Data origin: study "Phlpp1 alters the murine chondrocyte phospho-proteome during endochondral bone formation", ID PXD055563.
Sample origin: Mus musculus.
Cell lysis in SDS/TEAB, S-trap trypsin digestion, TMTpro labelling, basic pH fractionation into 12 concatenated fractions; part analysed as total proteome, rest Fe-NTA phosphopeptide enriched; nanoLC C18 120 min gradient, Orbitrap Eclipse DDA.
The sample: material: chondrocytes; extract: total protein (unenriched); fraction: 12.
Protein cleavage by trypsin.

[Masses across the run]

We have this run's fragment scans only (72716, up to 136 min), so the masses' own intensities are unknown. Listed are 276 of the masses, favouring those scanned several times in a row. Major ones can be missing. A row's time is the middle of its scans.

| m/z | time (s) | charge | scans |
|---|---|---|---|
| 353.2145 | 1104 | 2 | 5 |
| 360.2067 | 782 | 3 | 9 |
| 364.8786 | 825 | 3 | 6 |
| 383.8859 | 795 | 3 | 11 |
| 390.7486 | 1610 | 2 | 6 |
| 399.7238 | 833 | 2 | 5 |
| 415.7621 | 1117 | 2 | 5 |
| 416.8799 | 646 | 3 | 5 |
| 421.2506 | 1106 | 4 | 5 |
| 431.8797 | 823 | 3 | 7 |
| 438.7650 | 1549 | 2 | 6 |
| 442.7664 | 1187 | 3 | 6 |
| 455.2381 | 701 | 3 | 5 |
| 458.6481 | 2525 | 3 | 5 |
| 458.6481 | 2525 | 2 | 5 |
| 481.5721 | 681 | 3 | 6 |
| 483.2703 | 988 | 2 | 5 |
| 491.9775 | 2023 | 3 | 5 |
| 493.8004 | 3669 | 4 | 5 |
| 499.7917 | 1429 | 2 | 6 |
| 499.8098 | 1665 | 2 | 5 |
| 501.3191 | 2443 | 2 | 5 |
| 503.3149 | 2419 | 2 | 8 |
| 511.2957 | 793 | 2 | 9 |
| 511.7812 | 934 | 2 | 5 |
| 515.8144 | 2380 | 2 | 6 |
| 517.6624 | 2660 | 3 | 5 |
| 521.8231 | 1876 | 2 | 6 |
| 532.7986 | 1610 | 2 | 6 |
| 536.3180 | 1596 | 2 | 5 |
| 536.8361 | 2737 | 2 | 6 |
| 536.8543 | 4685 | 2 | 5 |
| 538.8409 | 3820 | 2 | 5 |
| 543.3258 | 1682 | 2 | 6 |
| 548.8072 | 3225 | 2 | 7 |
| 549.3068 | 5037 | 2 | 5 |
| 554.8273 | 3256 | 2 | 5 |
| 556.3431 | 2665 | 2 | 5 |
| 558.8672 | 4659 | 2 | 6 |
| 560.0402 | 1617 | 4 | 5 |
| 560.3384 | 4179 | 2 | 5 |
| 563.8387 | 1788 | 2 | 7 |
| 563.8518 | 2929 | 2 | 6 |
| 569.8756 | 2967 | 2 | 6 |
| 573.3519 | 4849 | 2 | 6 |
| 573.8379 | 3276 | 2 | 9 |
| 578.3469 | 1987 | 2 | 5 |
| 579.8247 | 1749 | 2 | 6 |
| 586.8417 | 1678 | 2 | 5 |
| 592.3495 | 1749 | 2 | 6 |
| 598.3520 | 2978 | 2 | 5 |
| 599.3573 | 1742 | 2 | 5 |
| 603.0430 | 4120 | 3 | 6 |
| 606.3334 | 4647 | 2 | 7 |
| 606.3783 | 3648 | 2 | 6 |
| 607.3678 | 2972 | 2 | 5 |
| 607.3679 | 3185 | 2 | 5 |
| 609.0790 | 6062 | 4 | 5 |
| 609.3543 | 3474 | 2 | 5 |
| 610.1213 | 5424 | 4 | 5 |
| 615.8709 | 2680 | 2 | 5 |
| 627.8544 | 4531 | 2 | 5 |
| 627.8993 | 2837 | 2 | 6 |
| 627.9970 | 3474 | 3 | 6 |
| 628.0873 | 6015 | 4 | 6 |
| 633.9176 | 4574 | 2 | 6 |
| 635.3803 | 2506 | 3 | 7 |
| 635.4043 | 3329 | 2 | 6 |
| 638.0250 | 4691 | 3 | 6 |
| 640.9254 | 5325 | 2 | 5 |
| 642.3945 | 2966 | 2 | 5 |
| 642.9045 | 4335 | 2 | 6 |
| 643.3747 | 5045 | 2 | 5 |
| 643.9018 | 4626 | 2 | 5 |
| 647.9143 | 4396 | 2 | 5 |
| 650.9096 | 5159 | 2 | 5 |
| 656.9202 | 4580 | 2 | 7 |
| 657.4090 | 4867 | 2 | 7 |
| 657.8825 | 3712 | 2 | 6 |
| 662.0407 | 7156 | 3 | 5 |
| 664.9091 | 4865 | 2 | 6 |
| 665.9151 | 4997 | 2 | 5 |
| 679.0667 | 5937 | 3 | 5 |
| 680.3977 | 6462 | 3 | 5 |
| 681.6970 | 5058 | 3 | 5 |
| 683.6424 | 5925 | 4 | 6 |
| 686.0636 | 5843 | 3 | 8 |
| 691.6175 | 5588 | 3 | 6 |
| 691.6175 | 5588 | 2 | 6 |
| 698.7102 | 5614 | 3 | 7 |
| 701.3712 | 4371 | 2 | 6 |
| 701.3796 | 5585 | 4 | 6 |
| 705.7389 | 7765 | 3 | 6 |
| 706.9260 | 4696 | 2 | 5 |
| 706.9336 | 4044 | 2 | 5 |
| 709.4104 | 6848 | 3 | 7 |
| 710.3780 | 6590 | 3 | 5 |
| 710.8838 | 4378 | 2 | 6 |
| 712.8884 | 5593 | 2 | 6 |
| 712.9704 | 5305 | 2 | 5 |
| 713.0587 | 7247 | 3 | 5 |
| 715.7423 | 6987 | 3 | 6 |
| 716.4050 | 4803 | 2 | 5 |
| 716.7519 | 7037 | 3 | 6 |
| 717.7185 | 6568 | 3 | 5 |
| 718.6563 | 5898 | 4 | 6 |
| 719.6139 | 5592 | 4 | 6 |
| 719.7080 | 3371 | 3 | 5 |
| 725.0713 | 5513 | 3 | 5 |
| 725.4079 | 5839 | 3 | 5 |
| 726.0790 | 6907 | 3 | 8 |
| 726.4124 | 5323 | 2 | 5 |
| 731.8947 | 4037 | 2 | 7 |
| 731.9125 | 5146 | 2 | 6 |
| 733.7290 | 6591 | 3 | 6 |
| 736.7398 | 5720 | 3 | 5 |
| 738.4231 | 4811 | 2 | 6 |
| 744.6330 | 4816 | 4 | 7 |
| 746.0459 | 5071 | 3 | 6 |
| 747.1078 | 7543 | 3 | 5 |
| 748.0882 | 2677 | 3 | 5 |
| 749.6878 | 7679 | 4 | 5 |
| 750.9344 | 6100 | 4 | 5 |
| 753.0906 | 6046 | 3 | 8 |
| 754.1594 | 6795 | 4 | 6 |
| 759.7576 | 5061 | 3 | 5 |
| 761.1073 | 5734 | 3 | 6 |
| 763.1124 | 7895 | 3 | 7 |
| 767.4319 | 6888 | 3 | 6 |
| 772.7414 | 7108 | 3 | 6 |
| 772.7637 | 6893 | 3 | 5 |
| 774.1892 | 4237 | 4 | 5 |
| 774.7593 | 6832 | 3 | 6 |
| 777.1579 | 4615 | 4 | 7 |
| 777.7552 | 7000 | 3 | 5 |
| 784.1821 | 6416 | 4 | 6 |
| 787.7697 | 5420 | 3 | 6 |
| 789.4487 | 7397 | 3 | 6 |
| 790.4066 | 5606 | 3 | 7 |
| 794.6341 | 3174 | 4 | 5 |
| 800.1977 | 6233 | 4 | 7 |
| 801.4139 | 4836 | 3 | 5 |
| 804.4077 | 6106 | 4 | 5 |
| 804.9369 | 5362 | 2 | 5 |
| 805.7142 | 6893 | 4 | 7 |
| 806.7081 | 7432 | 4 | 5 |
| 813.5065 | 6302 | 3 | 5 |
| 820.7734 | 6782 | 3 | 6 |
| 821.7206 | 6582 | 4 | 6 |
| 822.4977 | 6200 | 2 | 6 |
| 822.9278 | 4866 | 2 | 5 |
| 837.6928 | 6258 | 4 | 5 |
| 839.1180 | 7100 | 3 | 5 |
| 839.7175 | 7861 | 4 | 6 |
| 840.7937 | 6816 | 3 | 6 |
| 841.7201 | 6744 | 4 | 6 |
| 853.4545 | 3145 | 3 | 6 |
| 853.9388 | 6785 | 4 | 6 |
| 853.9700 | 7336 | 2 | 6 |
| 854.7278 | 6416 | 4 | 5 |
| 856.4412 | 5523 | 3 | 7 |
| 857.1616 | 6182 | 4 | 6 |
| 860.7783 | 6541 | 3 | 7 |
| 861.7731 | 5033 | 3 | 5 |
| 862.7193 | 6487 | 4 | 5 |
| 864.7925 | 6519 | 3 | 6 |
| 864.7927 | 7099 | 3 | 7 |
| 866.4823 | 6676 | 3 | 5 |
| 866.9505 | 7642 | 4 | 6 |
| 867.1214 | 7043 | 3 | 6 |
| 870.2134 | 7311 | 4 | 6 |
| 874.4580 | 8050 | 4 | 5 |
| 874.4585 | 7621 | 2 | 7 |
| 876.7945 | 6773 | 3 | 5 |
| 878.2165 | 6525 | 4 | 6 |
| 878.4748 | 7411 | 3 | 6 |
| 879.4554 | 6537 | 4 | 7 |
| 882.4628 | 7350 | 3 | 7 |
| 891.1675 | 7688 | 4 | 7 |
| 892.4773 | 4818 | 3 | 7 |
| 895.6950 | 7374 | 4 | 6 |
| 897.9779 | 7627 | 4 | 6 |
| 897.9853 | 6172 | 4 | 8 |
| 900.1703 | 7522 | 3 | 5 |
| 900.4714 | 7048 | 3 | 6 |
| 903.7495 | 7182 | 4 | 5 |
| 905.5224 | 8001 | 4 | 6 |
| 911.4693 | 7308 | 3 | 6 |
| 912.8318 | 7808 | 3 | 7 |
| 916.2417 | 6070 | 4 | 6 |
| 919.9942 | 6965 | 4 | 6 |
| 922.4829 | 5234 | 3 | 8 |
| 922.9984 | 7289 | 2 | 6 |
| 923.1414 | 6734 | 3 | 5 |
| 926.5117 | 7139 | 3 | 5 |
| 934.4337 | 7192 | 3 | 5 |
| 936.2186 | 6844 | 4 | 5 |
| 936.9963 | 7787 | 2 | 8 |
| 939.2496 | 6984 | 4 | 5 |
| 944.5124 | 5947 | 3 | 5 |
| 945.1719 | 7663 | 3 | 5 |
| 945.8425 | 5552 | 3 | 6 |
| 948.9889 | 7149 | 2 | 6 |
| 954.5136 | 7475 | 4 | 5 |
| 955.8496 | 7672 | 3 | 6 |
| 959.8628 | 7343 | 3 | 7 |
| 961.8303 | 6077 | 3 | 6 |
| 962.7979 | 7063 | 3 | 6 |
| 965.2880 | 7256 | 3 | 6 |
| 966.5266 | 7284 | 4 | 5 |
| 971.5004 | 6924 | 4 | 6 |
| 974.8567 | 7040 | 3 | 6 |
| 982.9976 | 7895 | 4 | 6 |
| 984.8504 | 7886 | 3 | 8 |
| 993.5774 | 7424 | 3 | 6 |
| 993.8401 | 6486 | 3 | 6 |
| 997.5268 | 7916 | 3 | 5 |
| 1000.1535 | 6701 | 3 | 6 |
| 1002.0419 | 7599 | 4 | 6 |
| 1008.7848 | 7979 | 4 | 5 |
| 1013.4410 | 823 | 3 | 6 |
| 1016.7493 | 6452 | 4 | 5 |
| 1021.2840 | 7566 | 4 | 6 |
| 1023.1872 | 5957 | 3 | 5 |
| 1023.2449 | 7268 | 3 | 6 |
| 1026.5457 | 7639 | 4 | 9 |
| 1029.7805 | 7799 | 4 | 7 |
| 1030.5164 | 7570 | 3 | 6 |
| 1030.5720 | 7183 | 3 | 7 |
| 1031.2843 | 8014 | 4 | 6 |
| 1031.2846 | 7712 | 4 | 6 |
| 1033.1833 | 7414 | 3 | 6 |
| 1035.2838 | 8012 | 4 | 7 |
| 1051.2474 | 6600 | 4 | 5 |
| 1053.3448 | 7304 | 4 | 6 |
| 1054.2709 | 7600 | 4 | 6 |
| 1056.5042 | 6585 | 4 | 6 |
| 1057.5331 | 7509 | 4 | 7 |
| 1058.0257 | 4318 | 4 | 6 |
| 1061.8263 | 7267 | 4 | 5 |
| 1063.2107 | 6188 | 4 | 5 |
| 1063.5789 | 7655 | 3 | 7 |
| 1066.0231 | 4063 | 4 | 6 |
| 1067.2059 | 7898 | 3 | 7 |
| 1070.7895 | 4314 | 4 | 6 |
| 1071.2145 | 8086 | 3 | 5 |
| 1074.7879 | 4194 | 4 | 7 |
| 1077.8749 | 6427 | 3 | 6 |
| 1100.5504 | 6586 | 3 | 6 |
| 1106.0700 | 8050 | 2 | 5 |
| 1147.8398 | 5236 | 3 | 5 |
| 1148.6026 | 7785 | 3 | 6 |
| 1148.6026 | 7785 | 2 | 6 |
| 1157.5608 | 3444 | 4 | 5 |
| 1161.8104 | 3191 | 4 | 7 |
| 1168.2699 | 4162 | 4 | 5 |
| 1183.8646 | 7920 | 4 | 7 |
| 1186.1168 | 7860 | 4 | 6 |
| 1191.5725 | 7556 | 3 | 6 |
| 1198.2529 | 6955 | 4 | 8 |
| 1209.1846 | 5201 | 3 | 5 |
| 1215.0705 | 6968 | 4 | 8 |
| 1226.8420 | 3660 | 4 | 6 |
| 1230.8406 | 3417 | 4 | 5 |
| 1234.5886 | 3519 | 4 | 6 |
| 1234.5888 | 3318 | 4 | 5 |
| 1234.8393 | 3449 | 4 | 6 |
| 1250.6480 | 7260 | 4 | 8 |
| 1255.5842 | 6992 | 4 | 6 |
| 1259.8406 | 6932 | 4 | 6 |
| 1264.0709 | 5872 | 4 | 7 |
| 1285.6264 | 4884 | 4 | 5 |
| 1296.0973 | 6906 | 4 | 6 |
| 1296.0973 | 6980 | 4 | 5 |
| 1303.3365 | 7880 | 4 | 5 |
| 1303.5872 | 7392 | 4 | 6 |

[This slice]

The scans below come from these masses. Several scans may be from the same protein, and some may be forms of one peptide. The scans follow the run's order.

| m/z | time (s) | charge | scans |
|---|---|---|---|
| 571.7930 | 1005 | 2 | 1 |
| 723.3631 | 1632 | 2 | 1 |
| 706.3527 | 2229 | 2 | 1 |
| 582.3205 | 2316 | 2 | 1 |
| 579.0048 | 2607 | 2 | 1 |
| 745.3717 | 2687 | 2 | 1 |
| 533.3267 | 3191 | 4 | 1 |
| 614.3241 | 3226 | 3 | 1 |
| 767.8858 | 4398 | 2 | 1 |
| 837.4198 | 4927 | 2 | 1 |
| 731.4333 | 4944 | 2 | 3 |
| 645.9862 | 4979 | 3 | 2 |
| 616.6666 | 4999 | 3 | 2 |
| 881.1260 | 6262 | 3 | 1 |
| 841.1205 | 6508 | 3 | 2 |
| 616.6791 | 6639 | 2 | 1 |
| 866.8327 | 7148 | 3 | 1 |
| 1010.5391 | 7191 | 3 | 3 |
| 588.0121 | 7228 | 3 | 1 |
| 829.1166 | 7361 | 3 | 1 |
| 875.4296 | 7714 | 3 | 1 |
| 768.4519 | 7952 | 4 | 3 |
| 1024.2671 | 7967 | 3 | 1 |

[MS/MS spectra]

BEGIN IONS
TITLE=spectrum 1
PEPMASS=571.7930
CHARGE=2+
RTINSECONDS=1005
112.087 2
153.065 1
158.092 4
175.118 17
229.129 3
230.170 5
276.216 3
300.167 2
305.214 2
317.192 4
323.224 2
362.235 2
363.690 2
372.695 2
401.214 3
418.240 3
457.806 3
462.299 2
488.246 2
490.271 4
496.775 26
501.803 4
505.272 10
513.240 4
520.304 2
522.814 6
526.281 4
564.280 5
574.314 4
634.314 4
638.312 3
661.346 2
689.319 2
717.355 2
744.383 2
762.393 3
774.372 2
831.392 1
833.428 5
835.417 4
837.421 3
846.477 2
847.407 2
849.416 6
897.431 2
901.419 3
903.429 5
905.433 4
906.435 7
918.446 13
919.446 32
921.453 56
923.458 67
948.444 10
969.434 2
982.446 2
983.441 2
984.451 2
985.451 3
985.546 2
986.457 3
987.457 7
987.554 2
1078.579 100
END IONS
Best match: [TMTpro]-GM[Oxidation]ESTAAR, probability 0.90
Peak identities: 175.118 is y1 | 505.272 is y5 | 833.428 is b6-CH4SO | 634.314 is y6 | 317.192 is y3 | 574.314 is b3-CH4SO | 158.092 is y1-NH3 | 638.312 is b3 | 401.214 is y4-NH3 | 762.393 is b5-CH4SO | 418.240 is y4 | 229.129 is y2-NH3 | 362.235 is b1 | 488.246 is y5-NH3 | 717.355 is y7-CH4SO | 300.167 is y3-NH3 | 661.346 is b4-CH4SO | 305.214 is intact tag | 112.087 is Imm-R-NH3 | 897.431 is b6

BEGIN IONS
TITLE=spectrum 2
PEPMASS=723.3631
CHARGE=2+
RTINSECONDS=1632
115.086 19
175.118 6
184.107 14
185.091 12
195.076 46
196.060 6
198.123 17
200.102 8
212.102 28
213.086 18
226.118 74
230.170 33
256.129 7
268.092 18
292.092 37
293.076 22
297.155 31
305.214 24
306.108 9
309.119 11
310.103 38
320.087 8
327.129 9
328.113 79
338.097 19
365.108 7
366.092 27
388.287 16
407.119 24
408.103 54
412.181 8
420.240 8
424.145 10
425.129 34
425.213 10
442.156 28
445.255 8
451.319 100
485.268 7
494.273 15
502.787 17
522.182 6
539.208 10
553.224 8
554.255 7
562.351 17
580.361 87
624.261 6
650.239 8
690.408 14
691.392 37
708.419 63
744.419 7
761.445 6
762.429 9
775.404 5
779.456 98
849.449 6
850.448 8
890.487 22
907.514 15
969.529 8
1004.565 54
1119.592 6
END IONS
Best match: NPDDPQAQEK[TMTpro], probability 0.99
Peak identities: 451.319 is y1 | 779.456 is y4 | 580.361 is y2 | 328.113 is int PDD | 226.118 is int PQ | 708.419 is y3 | 1004.565 is y6 | 195.076 is b2-NH3 | 310.103 is b3-NH3 | 691.392 is y3-NH3 | 425.129 is b4-NH3 | 297.155 is int PQA | 442.156 is b4 | 212.102 is b2 | 305.214 is intact tag | 890.487 is y5-NH3 | 213.086 is int PD | 502.787 is y6 2+ | 198.123 is int PQ-CO | 562.351 is y2-H2O | 907.514 is y5 | 494.273 is y6-NH3 2+ | 690.408 is y3-H2O | 184.107 is a2 | 185.091 is int PD-CO | 309.119 is b3-H2O | 425.213 is int PQAQ | 539.208 is b5 | 424.145 is b4-H2O | 327.129 is b3 | 762.429 is y4-NH3 | 445.255 is y5-H2O 2+ | 650.239 is b6-NH3 | 412.181 is int DPQA | 200.102 is int QA | 553.224 is int PDDPQ | 554.255 is int PQAQE | 522.182 is b5-NH3 | 761.445 is y4-H2O | 1119.592 is y7 | 624.261 is int PDDPQA

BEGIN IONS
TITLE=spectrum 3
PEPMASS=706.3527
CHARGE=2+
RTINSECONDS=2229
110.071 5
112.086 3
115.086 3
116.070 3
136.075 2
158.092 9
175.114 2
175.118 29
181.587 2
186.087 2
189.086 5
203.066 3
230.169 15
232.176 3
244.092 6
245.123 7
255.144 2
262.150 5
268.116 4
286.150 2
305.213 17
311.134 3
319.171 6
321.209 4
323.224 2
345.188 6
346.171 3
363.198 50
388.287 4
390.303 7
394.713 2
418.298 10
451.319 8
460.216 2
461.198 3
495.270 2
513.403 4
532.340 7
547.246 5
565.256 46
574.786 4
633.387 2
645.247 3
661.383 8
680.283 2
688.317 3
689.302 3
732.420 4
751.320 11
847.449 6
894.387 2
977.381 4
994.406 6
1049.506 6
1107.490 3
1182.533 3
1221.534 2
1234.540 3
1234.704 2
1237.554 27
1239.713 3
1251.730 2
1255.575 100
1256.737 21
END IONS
Best match: [TMTpro]-LNEAN[Deamidated]SDTSR, probability 0.99
Peak identities: 363.198 is y3 | 565.256 is y5 | 175.118 is y1 | 305.213 is intact tag | 751.320 is y7 | 418.298 is b1 | 158.092 is y1-NH3 | 661.383 is b3 | 390.303 is a1 | 245.123 is y2-NH3 | 532.340 is b2 | 345.188 is y3-H2O | 244.092 is int NE | 1049.506 is b7 | 847.449 is b5 | 994.406 is y9 | 262.150 is y2 | 189.086 is int TS | 547.246 is y5-H2O | 977.381 is y9-NH3 | 732.420 is b4 | 346.171 is y3-NH3 | 203.066 is int N[Deamidated]S | 112.086 is Imm-R-NH3 | 461.198 is y4-NH3 | 633.387 is a3 | 460.216 is y4-H2O | 680.283 is y6

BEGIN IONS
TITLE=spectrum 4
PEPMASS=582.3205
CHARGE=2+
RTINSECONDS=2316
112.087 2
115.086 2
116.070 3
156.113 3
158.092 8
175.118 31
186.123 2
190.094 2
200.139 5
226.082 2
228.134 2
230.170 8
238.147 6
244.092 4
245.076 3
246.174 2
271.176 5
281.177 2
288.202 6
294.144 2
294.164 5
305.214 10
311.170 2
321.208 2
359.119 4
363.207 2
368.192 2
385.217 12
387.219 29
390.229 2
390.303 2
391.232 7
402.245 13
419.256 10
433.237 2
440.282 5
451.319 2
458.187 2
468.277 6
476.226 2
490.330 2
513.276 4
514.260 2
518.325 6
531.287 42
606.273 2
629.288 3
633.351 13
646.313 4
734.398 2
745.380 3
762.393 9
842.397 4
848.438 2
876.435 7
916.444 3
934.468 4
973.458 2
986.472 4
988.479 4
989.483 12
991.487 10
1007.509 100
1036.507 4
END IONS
Best match: [TMTpro]-NVDENIR, probability 0.99
Peak identities: 531.287 is y4 | 175.118 is y1 | 633.351 is b3 | 402.245 is y3 | 385.217 is y3-NH3 | 419.256 is b1 | 305.214 is intact tag | 762.393 is b4 | 158.092 is y1-NH3 | 876.435 is b5 | 518.325 is b2 | 288.202 is y2 | 271.176 is y2-NH3 | 513.276 is y4-H2O | 359.119 is int DEN | 646.313 is y5 | 745.380 is y6 | 629.288 is y5-NH3 | 490.330 is a2 | 514.260 is y4-NH3 | 112.087 is Imm-R-NH3 | 458.187 is int VDEN | 734.398 is a4 | 848.438 is a5

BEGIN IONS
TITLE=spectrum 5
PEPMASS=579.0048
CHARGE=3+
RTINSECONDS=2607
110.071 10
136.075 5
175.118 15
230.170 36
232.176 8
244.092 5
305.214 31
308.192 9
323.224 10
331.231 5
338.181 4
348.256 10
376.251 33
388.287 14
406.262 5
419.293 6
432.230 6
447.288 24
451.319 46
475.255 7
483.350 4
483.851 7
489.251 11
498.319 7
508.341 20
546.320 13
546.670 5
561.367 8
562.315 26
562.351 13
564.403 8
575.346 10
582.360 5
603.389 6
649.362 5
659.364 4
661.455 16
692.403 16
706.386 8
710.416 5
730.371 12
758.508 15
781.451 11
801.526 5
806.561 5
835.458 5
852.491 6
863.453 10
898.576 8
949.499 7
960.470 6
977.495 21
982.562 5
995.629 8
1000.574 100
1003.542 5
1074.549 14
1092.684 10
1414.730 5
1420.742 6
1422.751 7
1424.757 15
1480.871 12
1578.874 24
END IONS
Best match: [TMTpro]-RESGENPPLK[TMTpro], probability 0.98
Peak identities: 451.319 is y1 | 305.214 is intact tag | 977.495 is b6 | 661.455 is y3 | 758.508 is y4 | 1074.549 is b7 | 489.251 is b6 2+ | 863.453 is b5 | 564.403 is y2 | 949.499 is a6 | 960.470 is b6-NH3 | 432.230 is b5 2+ | 331.231 is y3 2+ | 835.458 is a5

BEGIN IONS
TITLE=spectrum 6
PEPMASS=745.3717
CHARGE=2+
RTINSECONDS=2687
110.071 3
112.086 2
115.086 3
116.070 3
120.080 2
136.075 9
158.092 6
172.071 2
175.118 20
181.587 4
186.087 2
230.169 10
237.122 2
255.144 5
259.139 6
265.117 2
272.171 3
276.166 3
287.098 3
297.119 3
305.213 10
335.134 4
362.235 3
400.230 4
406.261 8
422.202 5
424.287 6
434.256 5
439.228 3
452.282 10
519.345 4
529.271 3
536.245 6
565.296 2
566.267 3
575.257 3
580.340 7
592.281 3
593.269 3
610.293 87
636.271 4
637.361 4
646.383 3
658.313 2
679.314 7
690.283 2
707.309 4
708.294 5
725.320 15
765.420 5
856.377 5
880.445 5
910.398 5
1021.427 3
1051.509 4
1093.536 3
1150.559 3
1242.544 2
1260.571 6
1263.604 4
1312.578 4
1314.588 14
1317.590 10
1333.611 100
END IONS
Best match: [TMTpro]-FQGQN[Deamidated]GNYTR, probability 0.99
Peak identities: 610.293 is y5 | 175.118 is y1 | 725.320 is y6 | 452.282 is b1 | 305.213 is intact tag | 136.075 is Imm-Y | 580.340 is b2 | 536.245 is y4-NH3 | 158.092 is y1-NH3 | 259.139 is y2-NH3 | 424.287 is a1 | 708.294 is y6-NH3 | 765.420 is b4 | 910.398 is y8 | 422.202 is y3-NH3 | 880.445 is b5 | 707.309 is y6-H2O | 637.361 is b3 | 335.134 is int GNY | 1051.509 is b7 | 276.166 is y2 | 593.269 is y5-NH3 | 287.098 is int N[Deamidated]GN | 592.281 is y5-H2O | 439.228 is y3 | 1021.427 is y9-NH3 | 112.086 is Imm-R-NH3 | 120.080 is Imm-F | 186.087 is int QG | 265.117 is int YT | 172.071 is int GN | 237.122 is int YT-CO

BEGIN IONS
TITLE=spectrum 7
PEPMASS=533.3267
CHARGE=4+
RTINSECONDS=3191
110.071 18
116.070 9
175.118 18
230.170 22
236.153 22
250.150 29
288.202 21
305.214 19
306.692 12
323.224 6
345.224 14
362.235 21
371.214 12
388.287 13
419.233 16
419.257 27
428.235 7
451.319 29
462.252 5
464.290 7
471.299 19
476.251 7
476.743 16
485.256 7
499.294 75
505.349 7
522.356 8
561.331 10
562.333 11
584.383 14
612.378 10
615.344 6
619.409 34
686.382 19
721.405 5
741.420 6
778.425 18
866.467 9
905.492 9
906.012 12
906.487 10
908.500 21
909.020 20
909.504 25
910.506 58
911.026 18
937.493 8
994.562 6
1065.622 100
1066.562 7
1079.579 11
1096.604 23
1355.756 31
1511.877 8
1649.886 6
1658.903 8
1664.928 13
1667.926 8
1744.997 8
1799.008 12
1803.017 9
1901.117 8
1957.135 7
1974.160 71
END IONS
Best match: [TMTpro]-RFEEGVGK[TMTpro]PAK[TMTpro], probability 0.90
Peak identities: 619.409 is y3 | 451.319 is y1 | 305.214 is intact tag | 1079.579 is b7 | 866.467 is b4 | 522.356 is y2 | 1511.877 is b8 | 462.252 is b5 2+

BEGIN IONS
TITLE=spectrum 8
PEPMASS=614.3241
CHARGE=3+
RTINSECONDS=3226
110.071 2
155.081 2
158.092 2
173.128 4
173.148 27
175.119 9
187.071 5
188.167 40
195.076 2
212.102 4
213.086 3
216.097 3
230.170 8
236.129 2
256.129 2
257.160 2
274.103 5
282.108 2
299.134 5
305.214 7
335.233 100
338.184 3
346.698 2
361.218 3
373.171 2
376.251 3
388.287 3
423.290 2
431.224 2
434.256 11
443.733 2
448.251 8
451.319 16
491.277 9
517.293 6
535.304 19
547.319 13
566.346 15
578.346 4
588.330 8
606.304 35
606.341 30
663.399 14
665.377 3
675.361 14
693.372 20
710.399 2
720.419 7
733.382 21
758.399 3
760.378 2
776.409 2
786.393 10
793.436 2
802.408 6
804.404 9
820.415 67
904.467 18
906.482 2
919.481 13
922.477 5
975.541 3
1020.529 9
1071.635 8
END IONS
Best match: [TMTpro]-ETASQTVSGEVSSVR, probability 0.99
Peak identities: 820.415 is y8 | 606.341 is b3 | 733.382 is y7 | 693.372 is b4 | 535.304 is b2 | 904.467 is b6-H2O | 675.361 is b4-H2O | 919.481 is y9 | 547.319 is y5 | 434.256 is b1 | 1020.529 is y10 | 804.404 is b5-NH3 | 175.119 is y1 | 588.330 is b3-H2O | 448.251 is y4 | 305.214 is intact tag | 517.293 is b2-H2O | 802.408 is y8-H2O | 274.103 is int SGE | 922.477 is b6 | 187.071 is int GE | 578.346 is a3 | 361.218 is y3 | 665.377 is a4 | 216.097 is int SQ | 431.224 is y4-NH3 | 257.160 is y2-NH3 | 373.171 is int VSGE | 158.092 is y1-NH3
Looks chimeric with: [TMTpro]-ADDPTMGEGPDK[TMTpro], charge 3, m/z 614.31; its peaks: 451.319 is y1 | 491.277 is b2 | 566.346 is y2 | 606.304 is b3 | 663.399 is y3 | 720.419 is y4 | 906.482 is y6

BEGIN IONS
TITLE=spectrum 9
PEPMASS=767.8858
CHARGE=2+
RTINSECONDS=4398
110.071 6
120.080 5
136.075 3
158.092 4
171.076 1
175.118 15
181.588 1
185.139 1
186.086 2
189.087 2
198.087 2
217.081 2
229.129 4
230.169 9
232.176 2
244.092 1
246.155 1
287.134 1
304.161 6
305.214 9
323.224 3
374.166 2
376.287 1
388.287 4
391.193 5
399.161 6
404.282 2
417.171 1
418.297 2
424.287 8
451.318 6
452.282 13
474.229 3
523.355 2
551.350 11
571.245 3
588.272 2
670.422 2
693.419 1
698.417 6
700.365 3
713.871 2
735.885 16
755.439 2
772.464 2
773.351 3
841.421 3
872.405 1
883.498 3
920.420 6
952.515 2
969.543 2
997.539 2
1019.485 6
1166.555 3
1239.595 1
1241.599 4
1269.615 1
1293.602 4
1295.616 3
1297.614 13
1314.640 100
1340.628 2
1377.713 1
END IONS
Best match: [TMTpro]-FVFGQNM[Oxidation]SER, probability 0.99
Peak identities: 735.885 is prec-CH4SO 2+ | 175.118 is y1 | 452.282 is b1 | 551.350 is b2 | 305.214 is intact tag | 424.287 is a1 | 1019.485 is y9-CH4SO | 920.420 is y8-CH4SO | 698.417 is b3 | 304.161 is y2 | 120.080 is Imm-F | 391.193 is y3 | 158.092 is y1-NH3 | 883.498 is b5 | 773.351 is y7-CH4SO | 474.229 is y4-CH4SO | 523.355 is a2 | 997.539 is b6 | 588.272 is y5-CH4SO | 374.166 is y3-NH3 | 969.543 is a6 | 670.422 is a3 | 755.439 is b4 | 287.134 is y2-NH3

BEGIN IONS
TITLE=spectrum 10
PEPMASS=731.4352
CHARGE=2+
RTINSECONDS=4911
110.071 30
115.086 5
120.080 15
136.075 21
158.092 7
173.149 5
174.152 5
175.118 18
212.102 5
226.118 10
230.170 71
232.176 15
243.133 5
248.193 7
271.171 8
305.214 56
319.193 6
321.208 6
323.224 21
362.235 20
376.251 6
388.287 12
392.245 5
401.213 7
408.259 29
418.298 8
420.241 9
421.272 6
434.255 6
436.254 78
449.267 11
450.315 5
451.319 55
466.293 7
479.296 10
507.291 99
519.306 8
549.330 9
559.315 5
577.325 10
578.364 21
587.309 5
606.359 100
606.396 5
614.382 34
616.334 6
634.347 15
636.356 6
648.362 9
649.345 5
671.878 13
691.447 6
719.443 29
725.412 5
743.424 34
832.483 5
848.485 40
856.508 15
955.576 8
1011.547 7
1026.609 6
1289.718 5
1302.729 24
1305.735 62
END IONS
Best match: [TMTpro]-MAVIEYK[TMTpro], probability 0.99
Peak identities: 606.359 is b3 | 507.291 is b2 | 436.254 is b1 | 305.214 is intact tag | 451.319 is y1 | 848.485 is b5 | 614.382 is y2 | 743.424 is y3 | 408.259 is a1 | 719.443 is b4 | 578.364 is a3 | 136.075 is Imm-Y | 856.508 is y4 | 479.296 is a2 | 420.241 is y4-NH3 2+ | 955.576 is y5 | 1011.547 is b6 | 1026.609 is y6 | 691.447 is a4 | 725.412 is y3-H2O | 243.133 is int IE

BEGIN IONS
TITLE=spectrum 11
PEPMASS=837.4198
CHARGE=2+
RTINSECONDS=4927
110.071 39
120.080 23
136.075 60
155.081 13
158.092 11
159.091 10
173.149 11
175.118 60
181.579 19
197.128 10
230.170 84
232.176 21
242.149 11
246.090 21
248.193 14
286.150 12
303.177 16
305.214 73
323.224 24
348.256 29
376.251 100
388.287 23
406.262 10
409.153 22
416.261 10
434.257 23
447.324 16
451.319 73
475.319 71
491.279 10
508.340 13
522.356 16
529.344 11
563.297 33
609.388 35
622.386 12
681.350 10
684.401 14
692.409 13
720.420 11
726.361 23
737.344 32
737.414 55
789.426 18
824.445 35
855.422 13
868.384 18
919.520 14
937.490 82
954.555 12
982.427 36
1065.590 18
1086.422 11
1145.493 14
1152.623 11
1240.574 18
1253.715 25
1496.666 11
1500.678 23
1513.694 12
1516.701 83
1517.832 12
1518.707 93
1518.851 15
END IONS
Best match: [TMTpro]-EGMDMNYIIQR, probability 0.99
Peak identities: 937.490 is y7 | 305.214 is intact tag | 175.118 is y1 | 136.075 is Imm-Y | 982.427 is b6 | 737.344 is b4 | 434.257 is b1 | 409.153 is int MNY | 868.384 is b5 | 789.426 is y6-NH3 | 1240.574 is y10 | 303.177 is y2 | 1145.493 is b7 | 692.409 is y5 | 286.150 is y2-NH3 | 529.344 is y4 | 158.092 is y1-NH3 | 406.262 is a1 | 416.261 is y3 | 491.279 is b2

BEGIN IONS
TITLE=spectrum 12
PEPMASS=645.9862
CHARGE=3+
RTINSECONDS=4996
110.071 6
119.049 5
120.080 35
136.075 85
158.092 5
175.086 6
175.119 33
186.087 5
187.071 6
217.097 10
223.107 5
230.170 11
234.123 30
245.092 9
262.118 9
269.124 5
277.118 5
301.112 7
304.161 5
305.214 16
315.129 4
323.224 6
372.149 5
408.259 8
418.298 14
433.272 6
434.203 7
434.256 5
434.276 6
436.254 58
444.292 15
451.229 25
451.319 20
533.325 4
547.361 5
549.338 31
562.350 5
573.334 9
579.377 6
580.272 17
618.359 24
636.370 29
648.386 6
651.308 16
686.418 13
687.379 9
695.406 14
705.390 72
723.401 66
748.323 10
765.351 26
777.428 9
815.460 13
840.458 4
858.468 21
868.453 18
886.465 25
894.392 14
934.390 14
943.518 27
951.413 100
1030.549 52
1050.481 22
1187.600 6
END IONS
Best match: [TMTpro]-MISSYVGENAEFER, probability 0.99
Peak identities: 951.413 is y8 | 136.075 is Imm-Y | 705.390 is b4-H2O | 723.401 is b4 | 436.254 is b1 | 120.080 is Imm-F | 175.119 is y1 | 549.338 is b2 | 636.370 is b3 | 765.351 is y6 | 451.229 is y3 | 886.465 is b5 | 618.359 is b3-H2O | 1050.481 is y9 | 858.468 is a5 | 868.453 is b5-H2O | 580.272 is y4 | 305.214 is intact tag | 651.308 is y5 | 934.390 is y8-NH3 | 695.406 is a4 | 894.392 is y7 | 748.323 is y6-NH3 | 408.259 is a1 | 301.112 is int GEN | 434.203 is y3-NH3 | 187.071 is int GE | 372.149 is int GENA | 304.161 is y2 | 158.092 is y1-NH3 | 186.087 is int NA | 277.118 is int EF | 315.129 is int ENA

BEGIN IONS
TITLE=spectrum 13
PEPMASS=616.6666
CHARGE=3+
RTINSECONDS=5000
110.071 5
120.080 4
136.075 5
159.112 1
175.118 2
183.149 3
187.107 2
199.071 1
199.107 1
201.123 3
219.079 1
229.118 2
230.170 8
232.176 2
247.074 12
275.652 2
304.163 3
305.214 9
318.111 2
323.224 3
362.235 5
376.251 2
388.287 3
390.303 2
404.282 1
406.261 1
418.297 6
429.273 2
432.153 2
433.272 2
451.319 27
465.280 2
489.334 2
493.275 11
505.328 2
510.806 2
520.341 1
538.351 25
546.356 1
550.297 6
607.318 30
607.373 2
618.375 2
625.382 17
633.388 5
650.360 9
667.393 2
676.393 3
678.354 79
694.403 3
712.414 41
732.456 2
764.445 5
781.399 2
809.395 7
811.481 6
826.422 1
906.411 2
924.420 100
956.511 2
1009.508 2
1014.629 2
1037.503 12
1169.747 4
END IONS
Best match: [TMTpro]-GMGGAMDLVSSSK[TMTpro], probability 0.99
Peak identities: 924.420 is b7 | 678.354 is b5 | 712.414 is y4 | 607.318 is b4 | 451.319 is y1 | 538.351 is y2 | 625.382 is y3 | 247.074 is int MD | 1037.503 is b8 | 493.275 is b2 | 305.214 is intact tag | 650.360 is a5 | 809.395 is b6 | 550.297 is b3 | 811.481 is y5 | 362.235 is b1 | 201.123 is int DL-CO | 694.403 is y4-H2O | 318.111 is int AMD | 1009.508 is a8 | 906.411 is b7-H2O | 187.107 is int VS | 607.373 is y3-H2O | 781.399 is a6 | 465.280 is a2 | 229.118 is int DL | 219.079 is int MD-CO | 520.341 is y2-H2O | 159.112 is int VS-CO

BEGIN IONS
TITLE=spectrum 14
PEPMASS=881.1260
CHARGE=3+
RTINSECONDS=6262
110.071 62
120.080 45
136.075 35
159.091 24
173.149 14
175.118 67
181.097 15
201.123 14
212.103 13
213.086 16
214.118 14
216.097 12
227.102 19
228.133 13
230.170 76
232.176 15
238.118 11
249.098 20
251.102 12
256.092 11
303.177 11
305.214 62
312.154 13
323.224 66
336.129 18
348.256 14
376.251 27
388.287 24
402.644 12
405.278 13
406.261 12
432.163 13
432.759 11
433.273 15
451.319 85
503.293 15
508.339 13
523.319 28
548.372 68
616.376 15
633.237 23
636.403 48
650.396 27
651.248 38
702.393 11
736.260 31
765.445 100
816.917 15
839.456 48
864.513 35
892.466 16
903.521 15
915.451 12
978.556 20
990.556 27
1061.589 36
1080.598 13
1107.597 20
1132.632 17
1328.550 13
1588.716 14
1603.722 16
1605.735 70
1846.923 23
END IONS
Best match: [TMTpro]-AFLEVNEEGSEAAASTSVVITGR, probability 0.98
Peak identities: 765.445 is b4 | 175.118 is y1 | 305.214 is intact tag | 636.403 is b3 | 120.080 is Imm-F | 1061.589 is y11 | 864.513 is b5 | 523.319 is b2 | 376.251 is b1 | 990.556 is y10 | 1107.597 is b7 | 978.556 is b6 | 1132.632 is y12 | 348.256 is a1 | 214.118 is int AAA

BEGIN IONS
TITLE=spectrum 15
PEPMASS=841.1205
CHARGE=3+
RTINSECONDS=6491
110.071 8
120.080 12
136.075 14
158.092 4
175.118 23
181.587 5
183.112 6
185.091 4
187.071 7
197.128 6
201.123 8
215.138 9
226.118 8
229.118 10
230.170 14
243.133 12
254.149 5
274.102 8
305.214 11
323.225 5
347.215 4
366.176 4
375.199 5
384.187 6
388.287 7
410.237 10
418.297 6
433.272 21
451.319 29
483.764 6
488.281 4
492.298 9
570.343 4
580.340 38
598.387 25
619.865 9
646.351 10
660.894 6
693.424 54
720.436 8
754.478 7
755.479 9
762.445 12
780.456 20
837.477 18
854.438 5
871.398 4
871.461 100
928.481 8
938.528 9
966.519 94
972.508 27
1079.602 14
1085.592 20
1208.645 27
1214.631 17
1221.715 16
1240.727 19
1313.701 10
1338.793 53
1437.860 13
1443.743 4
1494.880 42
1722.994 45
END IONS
Best match: [TMTpro]-QFLSGELEVELTPQGTLAER, probability 0.99
Peak identities: 871.461 is y8 | 966.519 is b6 | 693.424 is b3 | 580.340 is b2 | 972.508 is y9 | 1208.645 is b8 | 175.118 is y1 | 433.272 is b1 | 1085.592 is y10 | 780.456 is b4 | 837.477 is b5 | 1214.631 is y11 | 1079.602 is b7 | 120.080 is Imm-F | 762.445 is b4-H2O | 243.133 is int EL | 305.214 is intact tag | 646.351 is y6 | 1313.701 is y12 | 229.118 is int EV | 215.138 is int LT | 938.528 is a6 | 226.118 is int PQ | 201.123 is int LS | 274.102 is int SGE | 187.071 is int GE | 183.112 is int LS-H2O | 197.128 is int LT-H2O | 384.187 is int TPQG | 854.438 is y8-NH3 | 375.199 is y3 | 158.092 is y1-NH3 | 488.281 is y4

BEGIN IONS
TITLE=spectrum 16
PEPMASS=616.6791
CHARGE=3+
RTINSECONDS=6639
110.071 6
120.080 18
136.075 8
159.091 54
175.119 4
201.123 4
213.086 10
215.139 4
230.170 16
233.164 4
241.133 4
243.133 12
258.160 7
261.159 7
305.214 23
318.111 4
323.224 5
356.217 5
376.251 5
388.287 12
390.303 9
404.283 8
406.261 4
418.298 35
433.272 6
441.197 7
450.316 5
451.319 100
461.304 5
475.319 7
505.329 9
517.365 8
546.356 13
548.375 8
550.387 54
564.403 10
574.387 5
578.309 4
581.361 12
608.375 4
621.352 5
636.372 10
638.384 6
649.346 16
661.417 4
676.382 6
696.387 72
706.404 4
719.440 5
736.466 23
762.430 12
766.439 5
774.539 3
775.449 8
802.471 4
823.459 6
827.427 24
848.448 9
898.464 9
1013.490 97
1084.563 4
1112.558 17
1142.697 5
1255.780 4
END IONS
Best match: [TMTpro]-LYDMADVWVK[TMTpro], probability 0.99
Peak identities: 451.319 is y1 | 1013.490 is b6 | 696.387 is b3 | 159.091 is Imm-W | 550.387 is y2 | 418.298 is b1 | 827.427 is b4 | 736.466 is y3 | 305.214 is intact tag | 1112.558 is b7 | 581.361 is b2 | 898.464 is b5 | 390.303 is a1 | 136.075 is Imm-Y | 719.440 is y3-NH3 | 318.111 is int DMA | 1084.563 is a7

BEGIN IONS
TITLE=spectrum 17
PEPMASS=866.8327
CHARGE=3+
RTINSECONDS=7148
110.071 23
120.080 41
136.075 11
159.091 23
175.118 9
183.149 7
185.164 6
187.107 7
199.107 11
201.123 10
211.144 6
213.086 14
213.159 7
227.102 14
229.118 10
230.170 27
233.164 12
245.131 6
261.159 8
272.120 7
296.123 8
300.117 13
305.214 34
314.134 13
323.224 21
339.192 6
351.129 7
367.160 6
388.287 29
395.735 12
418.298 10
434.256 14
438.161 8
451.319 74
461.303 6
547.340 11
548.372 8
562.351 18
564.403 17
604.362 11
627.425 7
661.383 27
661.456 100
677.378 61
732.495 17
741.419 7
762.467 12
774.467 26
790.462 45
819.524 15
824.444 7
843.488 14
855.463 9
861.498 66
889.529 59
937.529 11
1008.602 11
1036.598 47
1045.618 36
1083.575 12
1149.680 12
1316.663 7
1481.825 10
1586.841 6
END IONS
Best match: K[TMTpro]EDLVFIFWAPESAPLK[TMTpro], probability 0.99
Peak identities: 661.456 is y3 | 451.319 is y1 | 677.378 is b3 | 889.529 is b5 | 1036.598 is b6 | 790.462 is b4 | 120.080 is Imm-F | 1045.618 is y7 | 305.214 is intact tag | 159.091 is Imm-W | 562.351 is b2 | 564.403 is y2 | 732.495 is y4 | 819.524 is y5 | 227.102 is int PE | 314.134 is int PES | 395.735 is b4 2+ | 233.164 is int FI-CO | 762.467 is a4 | 1149.680 is b7 | 199.107 is int PE-CO | 1008.602 is a6 | 229.118 is int DL | 201.123 is int DL-CO | 261.159 is int FI | 296.123 is int PES-H2O | 213.159 is int LV | 183.149 is int PL-CO | 339.192 is b3 2+ | 185.164 is int LV-CO | 211.144 is int PL

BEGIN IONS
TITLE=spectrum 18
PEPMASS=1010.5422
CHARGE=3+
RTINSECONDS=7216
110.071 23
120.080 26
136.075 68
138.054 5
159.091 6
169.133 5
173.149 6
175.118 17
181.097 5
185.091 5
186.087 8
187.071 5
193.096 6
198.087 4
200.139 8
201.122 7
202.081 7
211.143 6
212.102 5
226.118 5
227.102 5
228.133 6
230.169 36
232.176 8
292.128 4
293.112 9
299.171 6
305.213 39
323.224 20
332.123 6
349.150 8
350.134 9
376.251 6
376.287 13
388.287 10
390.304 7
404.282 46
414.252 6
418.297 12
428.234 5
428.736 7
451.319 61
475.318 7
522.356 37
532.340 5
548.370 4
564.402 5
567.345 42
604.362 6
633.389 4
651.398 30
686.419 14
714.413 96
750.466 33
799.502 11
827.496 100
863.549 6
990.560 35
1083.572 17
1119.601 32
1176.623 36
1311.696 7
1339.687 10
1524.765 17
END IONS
Best match: [TMTpro]-VYFIYEGYQGLVDGGSNIVEAK[TMTpro], probability 0.99
Peak identities: 827.496 is b4 | 714.413 is b3 | 136.075 is Imm-Y | 451.319 is y1 | 404.282 is b1 | 567.345 is b2 | 305.213 is intact tag | 522.356 is y2 | 1176.623 is b7 | 990.560 is b5 | 750.466 is y4 | 1119.601 is b6 | 651.398 is y3 | 120.080 is Imm-F | 1524.765 is b10 | 686.419 is a3 | 376.287 is a1 | 799.502 is a4 | 1339.687 is b8 | 350.134 is int YEG | 293.112 is int YE | 186.087 is int QG | 349.150 is int GYQ | 200.139 is int NI-CO | 202.081 is int SN | 1311.696 is a8 | 228.133 is int NI | 863.549 is y5 | 332.123 is int YEG-H2O | 299.171 is int QGL | 187.071 is int EG | 633.389 is y3-H2O | 292.128 is int YQ

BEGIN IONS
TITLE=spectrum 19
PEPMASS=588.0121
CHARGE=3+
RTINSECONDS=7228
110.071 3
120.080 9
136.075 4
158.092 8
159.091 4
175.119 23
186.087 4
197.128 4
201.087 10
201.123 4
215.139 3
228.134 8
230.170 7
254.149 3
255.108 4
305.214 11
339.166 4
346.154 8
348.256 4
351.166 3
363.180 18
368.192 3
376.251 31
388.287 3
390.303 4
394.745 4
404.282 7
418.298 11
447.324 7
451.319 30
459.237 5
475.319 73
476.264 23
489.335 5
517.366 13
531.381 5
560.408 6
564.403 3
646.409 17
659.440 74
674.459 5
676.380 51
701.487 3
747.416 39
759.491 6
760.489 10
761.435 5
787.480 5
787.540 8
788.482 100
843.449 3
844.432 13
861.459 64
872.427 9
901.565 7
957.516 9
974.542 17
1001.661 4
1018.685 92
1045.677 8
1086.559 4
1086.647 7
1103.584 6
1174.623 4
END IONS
Best match: [TMTpro]-AVLAELNASLLGMR, probability 0.99
Peak identities: 788.482 is b5 | 659.440 is b4 | 475.319 is b2 | 861.459 is y8 | 676.380 is y6 | 747.416 is y7 | 376.251 is b1 | 476.264 is y4 | 175.119 is y1 | 363.180 is y3 | 974.542 is y9 | 844.432 is y8-NH3 | 305.214 is intact tag | 760.489 is a5 | 201.087 is int AE | 957.516 is y9-NH3 | 346.154 is y3-NH3 | 158.092 is y1-NH3 | 228.134 is int LN | 901.565 is b6 | 1086.647 is b8 | 447.324 is a2 | 1103.584 is y10 | 560.408 is a3 | 459.237 is y4-NH3 | 201.123 is int SL | 186.087 is int NA | 348.256 is a1 | 1086.559 is y10-NH3 | 1174.623 is y11 | 843.449 is y8-H2O

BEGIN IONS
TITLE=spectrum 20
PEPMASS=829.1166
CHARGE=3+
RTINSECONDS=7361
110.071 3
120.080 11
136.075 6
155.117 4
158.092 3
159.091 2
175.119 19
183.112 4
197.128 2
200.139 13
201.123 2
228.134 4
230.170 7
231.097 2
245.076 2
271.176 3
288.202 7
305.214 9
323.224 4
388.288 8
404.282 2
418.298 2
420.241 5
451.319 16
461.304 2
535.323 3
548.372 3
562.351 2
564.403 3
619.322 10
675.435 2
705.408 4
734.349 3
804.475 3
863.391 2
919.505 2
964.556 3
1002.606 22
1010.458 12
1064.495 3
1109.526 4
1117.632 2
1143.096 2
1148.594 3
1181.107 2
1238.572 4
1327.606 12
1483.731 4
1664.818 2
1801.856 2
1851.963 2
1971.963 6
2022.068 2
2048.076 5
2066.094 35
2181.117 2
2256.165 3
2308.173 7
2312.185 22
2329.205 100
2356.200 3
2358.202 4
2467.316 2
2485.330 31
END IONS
Best match: [TMTpro]-DLTAVSNNAGVDNFGLGLLLR and a sodium ion in place of a proton (+21.982 Da), position not fixed by the fragments, probability 0.40
Peak identities: 2066.094 is y20 | 2485.330 is prec | 1002.606 is y9 | 175.119 is y1 | 120.080 is Imm-F | 305.214 is intact tag | 288.202 is y2 | 1971.963 is b17 | 420.241 is b1 | 2048.076 is y20-H2O | 1483.731 is b12 | 705.408 is b4 | 228.134 is int AGV | 271.176 is y2-NH3 | 158.092 is y1-NH3 | 804.475 is b5 | 1801.856 is b15 | 1851.963 is y18 | 1664.818 is y16-NH3 | 2181.117 is b19-NH3

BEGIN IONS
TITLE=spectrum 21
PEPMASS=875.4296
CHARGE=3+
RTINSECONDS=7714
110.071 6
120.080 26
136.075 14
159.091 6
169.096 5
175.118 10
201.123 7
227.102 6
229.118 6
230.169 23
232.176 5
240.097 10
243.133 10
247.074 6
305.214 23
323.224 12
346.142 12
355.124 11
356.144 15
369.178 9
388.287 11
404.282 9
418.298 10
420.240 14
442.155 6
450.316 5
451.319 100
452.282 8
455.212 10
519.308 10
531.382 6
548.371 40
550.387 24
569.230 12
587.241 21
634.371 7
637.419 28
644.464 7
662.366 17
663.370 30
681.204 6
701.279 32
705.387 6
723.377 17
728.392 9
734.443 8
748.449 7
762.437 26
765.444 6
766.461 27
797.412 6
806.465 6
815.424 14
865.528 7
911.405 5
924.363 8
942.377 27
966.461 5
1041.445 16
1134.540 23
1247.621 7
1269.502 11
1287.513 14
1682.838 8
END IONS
Best match: QQDSQPEEVMDVLEMVESVK[TMTpro], probability 0.90
Peak identities: 451.319 is y1 | 701.279 is int PEEVMD | 637.419 is y3 | 942.377 is b8 | 766.461 is y4 | 550.387 is y2 | 305.214 is intact tag | 587.241 is b5 | 1041.445 is b9 | 356.144 is int PEE | 1287.513 is b11 | 569.230 is b5-H2O | 346.142 is int VMD | 355.124 is b3-NH3 | 1269.502 is b11-H2O | 240.097 is b2-NH3 | 455.212 is int PEEV | 924.363 is b8-H2O | 865.528 is y5 | 748.449 is y4-H2O | 442.155 is b4-NH3

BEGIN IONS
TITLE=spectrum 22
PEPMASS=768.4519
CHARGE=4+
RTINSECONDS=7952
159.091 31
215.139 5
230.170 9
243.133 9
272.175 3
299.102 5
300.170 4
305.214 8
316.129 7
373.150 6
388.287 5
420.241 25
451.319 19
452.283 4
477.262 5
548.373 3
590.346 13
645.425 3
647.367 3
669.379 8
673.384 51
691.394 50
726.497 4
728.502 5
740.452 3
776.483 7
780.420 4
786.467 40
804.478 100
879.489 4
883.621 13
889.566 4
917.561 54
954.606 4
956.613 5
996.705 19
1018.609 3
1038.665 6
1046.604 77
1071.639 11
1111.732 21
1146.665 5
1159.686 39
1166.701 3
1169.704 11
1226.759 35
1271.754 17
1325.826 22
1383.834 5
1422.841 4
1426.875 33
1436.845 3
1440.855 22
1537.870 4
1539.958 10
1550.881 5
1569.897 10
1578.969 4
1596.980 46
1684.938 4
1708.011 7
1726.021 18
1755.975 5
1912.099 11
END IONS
Best match: [TMTpro]-N[Deamidated]GLTLIELWEGLTVDDIK[TMTpro]K[TMTpro], probability 0.99
Peak identities: 804.478 is b5 | 1046.604 is b7 | 917.561 is b6 | 673.384 is b4-H2O | 691.394 is b4 | 1596.980 is y9 | 786.467 is b5-H2O | 1159.686 is b8 | 1226.759 is y5 | 1426.875 is y7 | 159.091 is Imm-W | 420.241 is b1 | 1325.826 is y6 | 1111.732 is y4 | 451.319 is y1 | 996.705 is y3 | 1726.021 is y10 | 883.621 is y2 | 590.346 is b3 | 1912.099 is y11 | 1539.958 is y8 | 243.133 is int IE | 305.214 is intact tag | 1708.011 is y10-H2O | 316.129 is int WE | 776.483 is a5 | 373.150 is int WEG | 477.262 is b2 | 215.139 is int LT | 1578.969 is y9-H2O | 300.170 is int LW | 889.566 is a6 | 1018.609 is a7 | 272.175 is int LW-CO

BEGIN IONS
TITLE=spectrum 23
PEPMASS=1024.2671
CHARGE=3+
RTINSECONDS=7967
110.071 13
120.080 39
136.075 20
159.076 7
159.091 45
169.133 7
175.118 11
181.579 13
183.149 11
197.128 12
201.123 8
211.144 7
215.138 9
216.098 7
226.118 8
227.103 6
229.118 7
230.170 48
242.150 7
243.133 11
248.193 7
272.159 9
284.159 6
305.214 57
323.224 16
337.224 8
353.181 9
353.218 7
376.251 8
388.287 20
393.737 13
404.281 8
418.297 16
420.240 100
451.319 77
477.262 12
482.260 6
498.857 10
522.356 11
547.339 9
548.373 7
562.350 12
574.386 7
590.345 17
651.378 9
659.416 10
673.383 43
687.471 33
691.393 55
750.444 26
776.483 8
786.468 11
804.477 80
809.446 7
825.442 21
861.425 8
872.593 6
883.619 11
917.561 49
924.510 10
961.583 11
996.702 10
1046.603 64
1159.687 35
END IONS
The same neutral mass as scan 22, at another charge and at about the same time. Shared peaks include scan 22's b4, b5, b6, b7, b8, y1, y2 and y3.
Best match: [TMTpro]-N[Deamidated]GLTLIELWEGLTVDDIK[TMTpro]K[TMTpro], probability 0.99
Peak identities: 420.240 is b1 | 804.477 is b5 | 451.319 is y1 | 1046.603 is b7 | 305.214 is intact tag | 691.393 is b4 | 917.561 is b6 | 159.091 is Imm-W | 673.383 is b4-H2O | 1159.687 is b8 | 590.345 is b3 | 562.350 is a3 | 197.128 is int LT-H2O | 477.262 is b2 | 786.468 is b5-H2O | 883.619 is y2 | 243.133 is int IE | 498.857 is y3 2+ | 996.702 is y3 | 272.159 is int GLT | 215.138 is int LT | 776.483 is a5 | 201.123 is int TV | 229.118 is int DI

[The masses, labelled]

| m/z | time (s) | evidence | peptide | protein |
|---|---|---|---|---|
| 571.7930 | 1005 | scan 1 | [TMTpro]-GM[Oxidation]ESTAAR | Kif4 |
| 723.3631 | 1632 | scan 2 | NPDDPQAQEK[TMTpro] | Dnajb11 |
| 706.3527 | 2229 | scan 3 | [TMTpro]-LNEAN[Deamidated]SDTSR | Ranbp3 |
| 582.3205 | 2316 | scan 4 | [TMTpro]-NVDENIR | Pnn |
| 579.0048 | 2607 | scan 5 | [TMTpro]-RESGENPPLK[TMTpro] | Kif4 |
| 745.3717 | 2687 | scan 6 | [TMTpro]-FQGQN[Deamidated]GNYTR | Mrpl17 |
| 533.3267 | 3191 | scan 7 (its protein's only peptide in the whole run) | [TMTpro]-RFEEGVGK[TMTpro]PAK[TMTpro] | Exoc8 (rests on one peptide) |
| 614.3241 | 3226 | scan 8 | [TMTpro]-ETASQTVSGEVSSVR | Ppp4r2 |
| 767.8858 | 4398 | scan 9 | [TMTpro]-FVFGQNM[Oxidation]SER | Ranbp3 |
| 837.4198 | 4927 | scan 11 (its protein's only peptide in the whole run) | [TMTpro]-EGMDMNYIIQR | Sap30bp (rests on one peptide) |
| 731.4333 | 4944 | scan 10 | [TMTpro]-MAVIEYK[TMTpro] | Mrpl17 |
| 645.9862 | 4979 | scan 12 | [TMTpro]-MISSYVGENAEFER | Oxct1 |
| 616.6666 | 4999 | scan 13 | [TMTpro]-GMGGAMDLVSSSK[TMTpro] | Oxct1 |
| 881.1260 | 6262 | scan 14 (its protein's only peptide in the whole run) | [TMTpro]-AFLEVNEEGSEAAASTSVVITGR | Serpinc1 (rests on one peptide) |
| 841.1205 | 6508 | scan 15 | [TMTpro]-QFLSGELEVELTPQGTLAER | Oxct1 |
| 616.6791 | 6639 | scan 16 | [TMTpro]-LYDMADVWVK[TMTpro] | Exoc4 |
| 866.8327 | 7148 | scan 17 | K[TMTpro]EDLVFIFWAPESAPLK[TMTpro] | Cfl2 |
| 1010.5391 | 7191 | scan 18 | [TMTpro]-VYFIYEGYQGLVDGGSNIVEAK[TMTpro] | Pfkp |
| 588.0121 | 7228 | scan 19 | [TMTpro]-AVLAELNASLLGMR | Nemf |
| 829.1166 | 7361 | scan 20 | [TMTpro]-DLTAVSNNAGVDNFGLGLLLR and a sodium ion in place of a proton (+21.982 Da), position not fixed by the fragments (only a guess) | Oxct1, if the peptide is right |
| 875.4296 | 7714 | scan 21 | QQDSQPEEVMDVLEMVESVK[TMTpro] | Pnn |
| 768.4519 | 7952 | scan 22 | [TMTpro]-N[Deamidated]GLTLIELWEGLTVDDIK[TMTpro]K[TMTpro] | Oxct1 |
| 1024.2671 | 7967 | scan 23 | [TMTpro]-N[Deamidated]GLTLIELWEGLTVDDIK[TMTpro]K[TMTpro] | Oxct1 |

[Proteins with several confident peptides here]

- Scans 1 and 5: 2 peptides of Chromosome-associated kinesin KIF4 (Kif4, P33174). These scans cover residues 736-743 and 786-795 of its 1231 residues.
- Scans 3 and 9: 2 peptides of Ran-binding protein 3 (Ranbp3, Q9CT10). These scans cover residues 245-254 and 261-270 of its 491 residues.
- Scans 4 and 21: 2 peptides of Pinin (Pnn, O35691). These scans cover residues 21-27 and 377-396 of its 725 residues.
- Scans 6 and 10: 2 peptides of Large ribosomal subunit protein bL17m (Mrpl17, Q9D8P4). These scans cover residues 97-106 and 121-127 of its 176 residues.
- Scans 12, 13, 15, 22 and 23: 4 peptides of Succinyl-CoA:3-ketoacid coenzyme A transferase 1, mitochondrial (Oxct1, Q9D0K2). These scans cover residues 111-144, 422-434 and 482-500 of its 520 residues. Scan 20 may belong here too.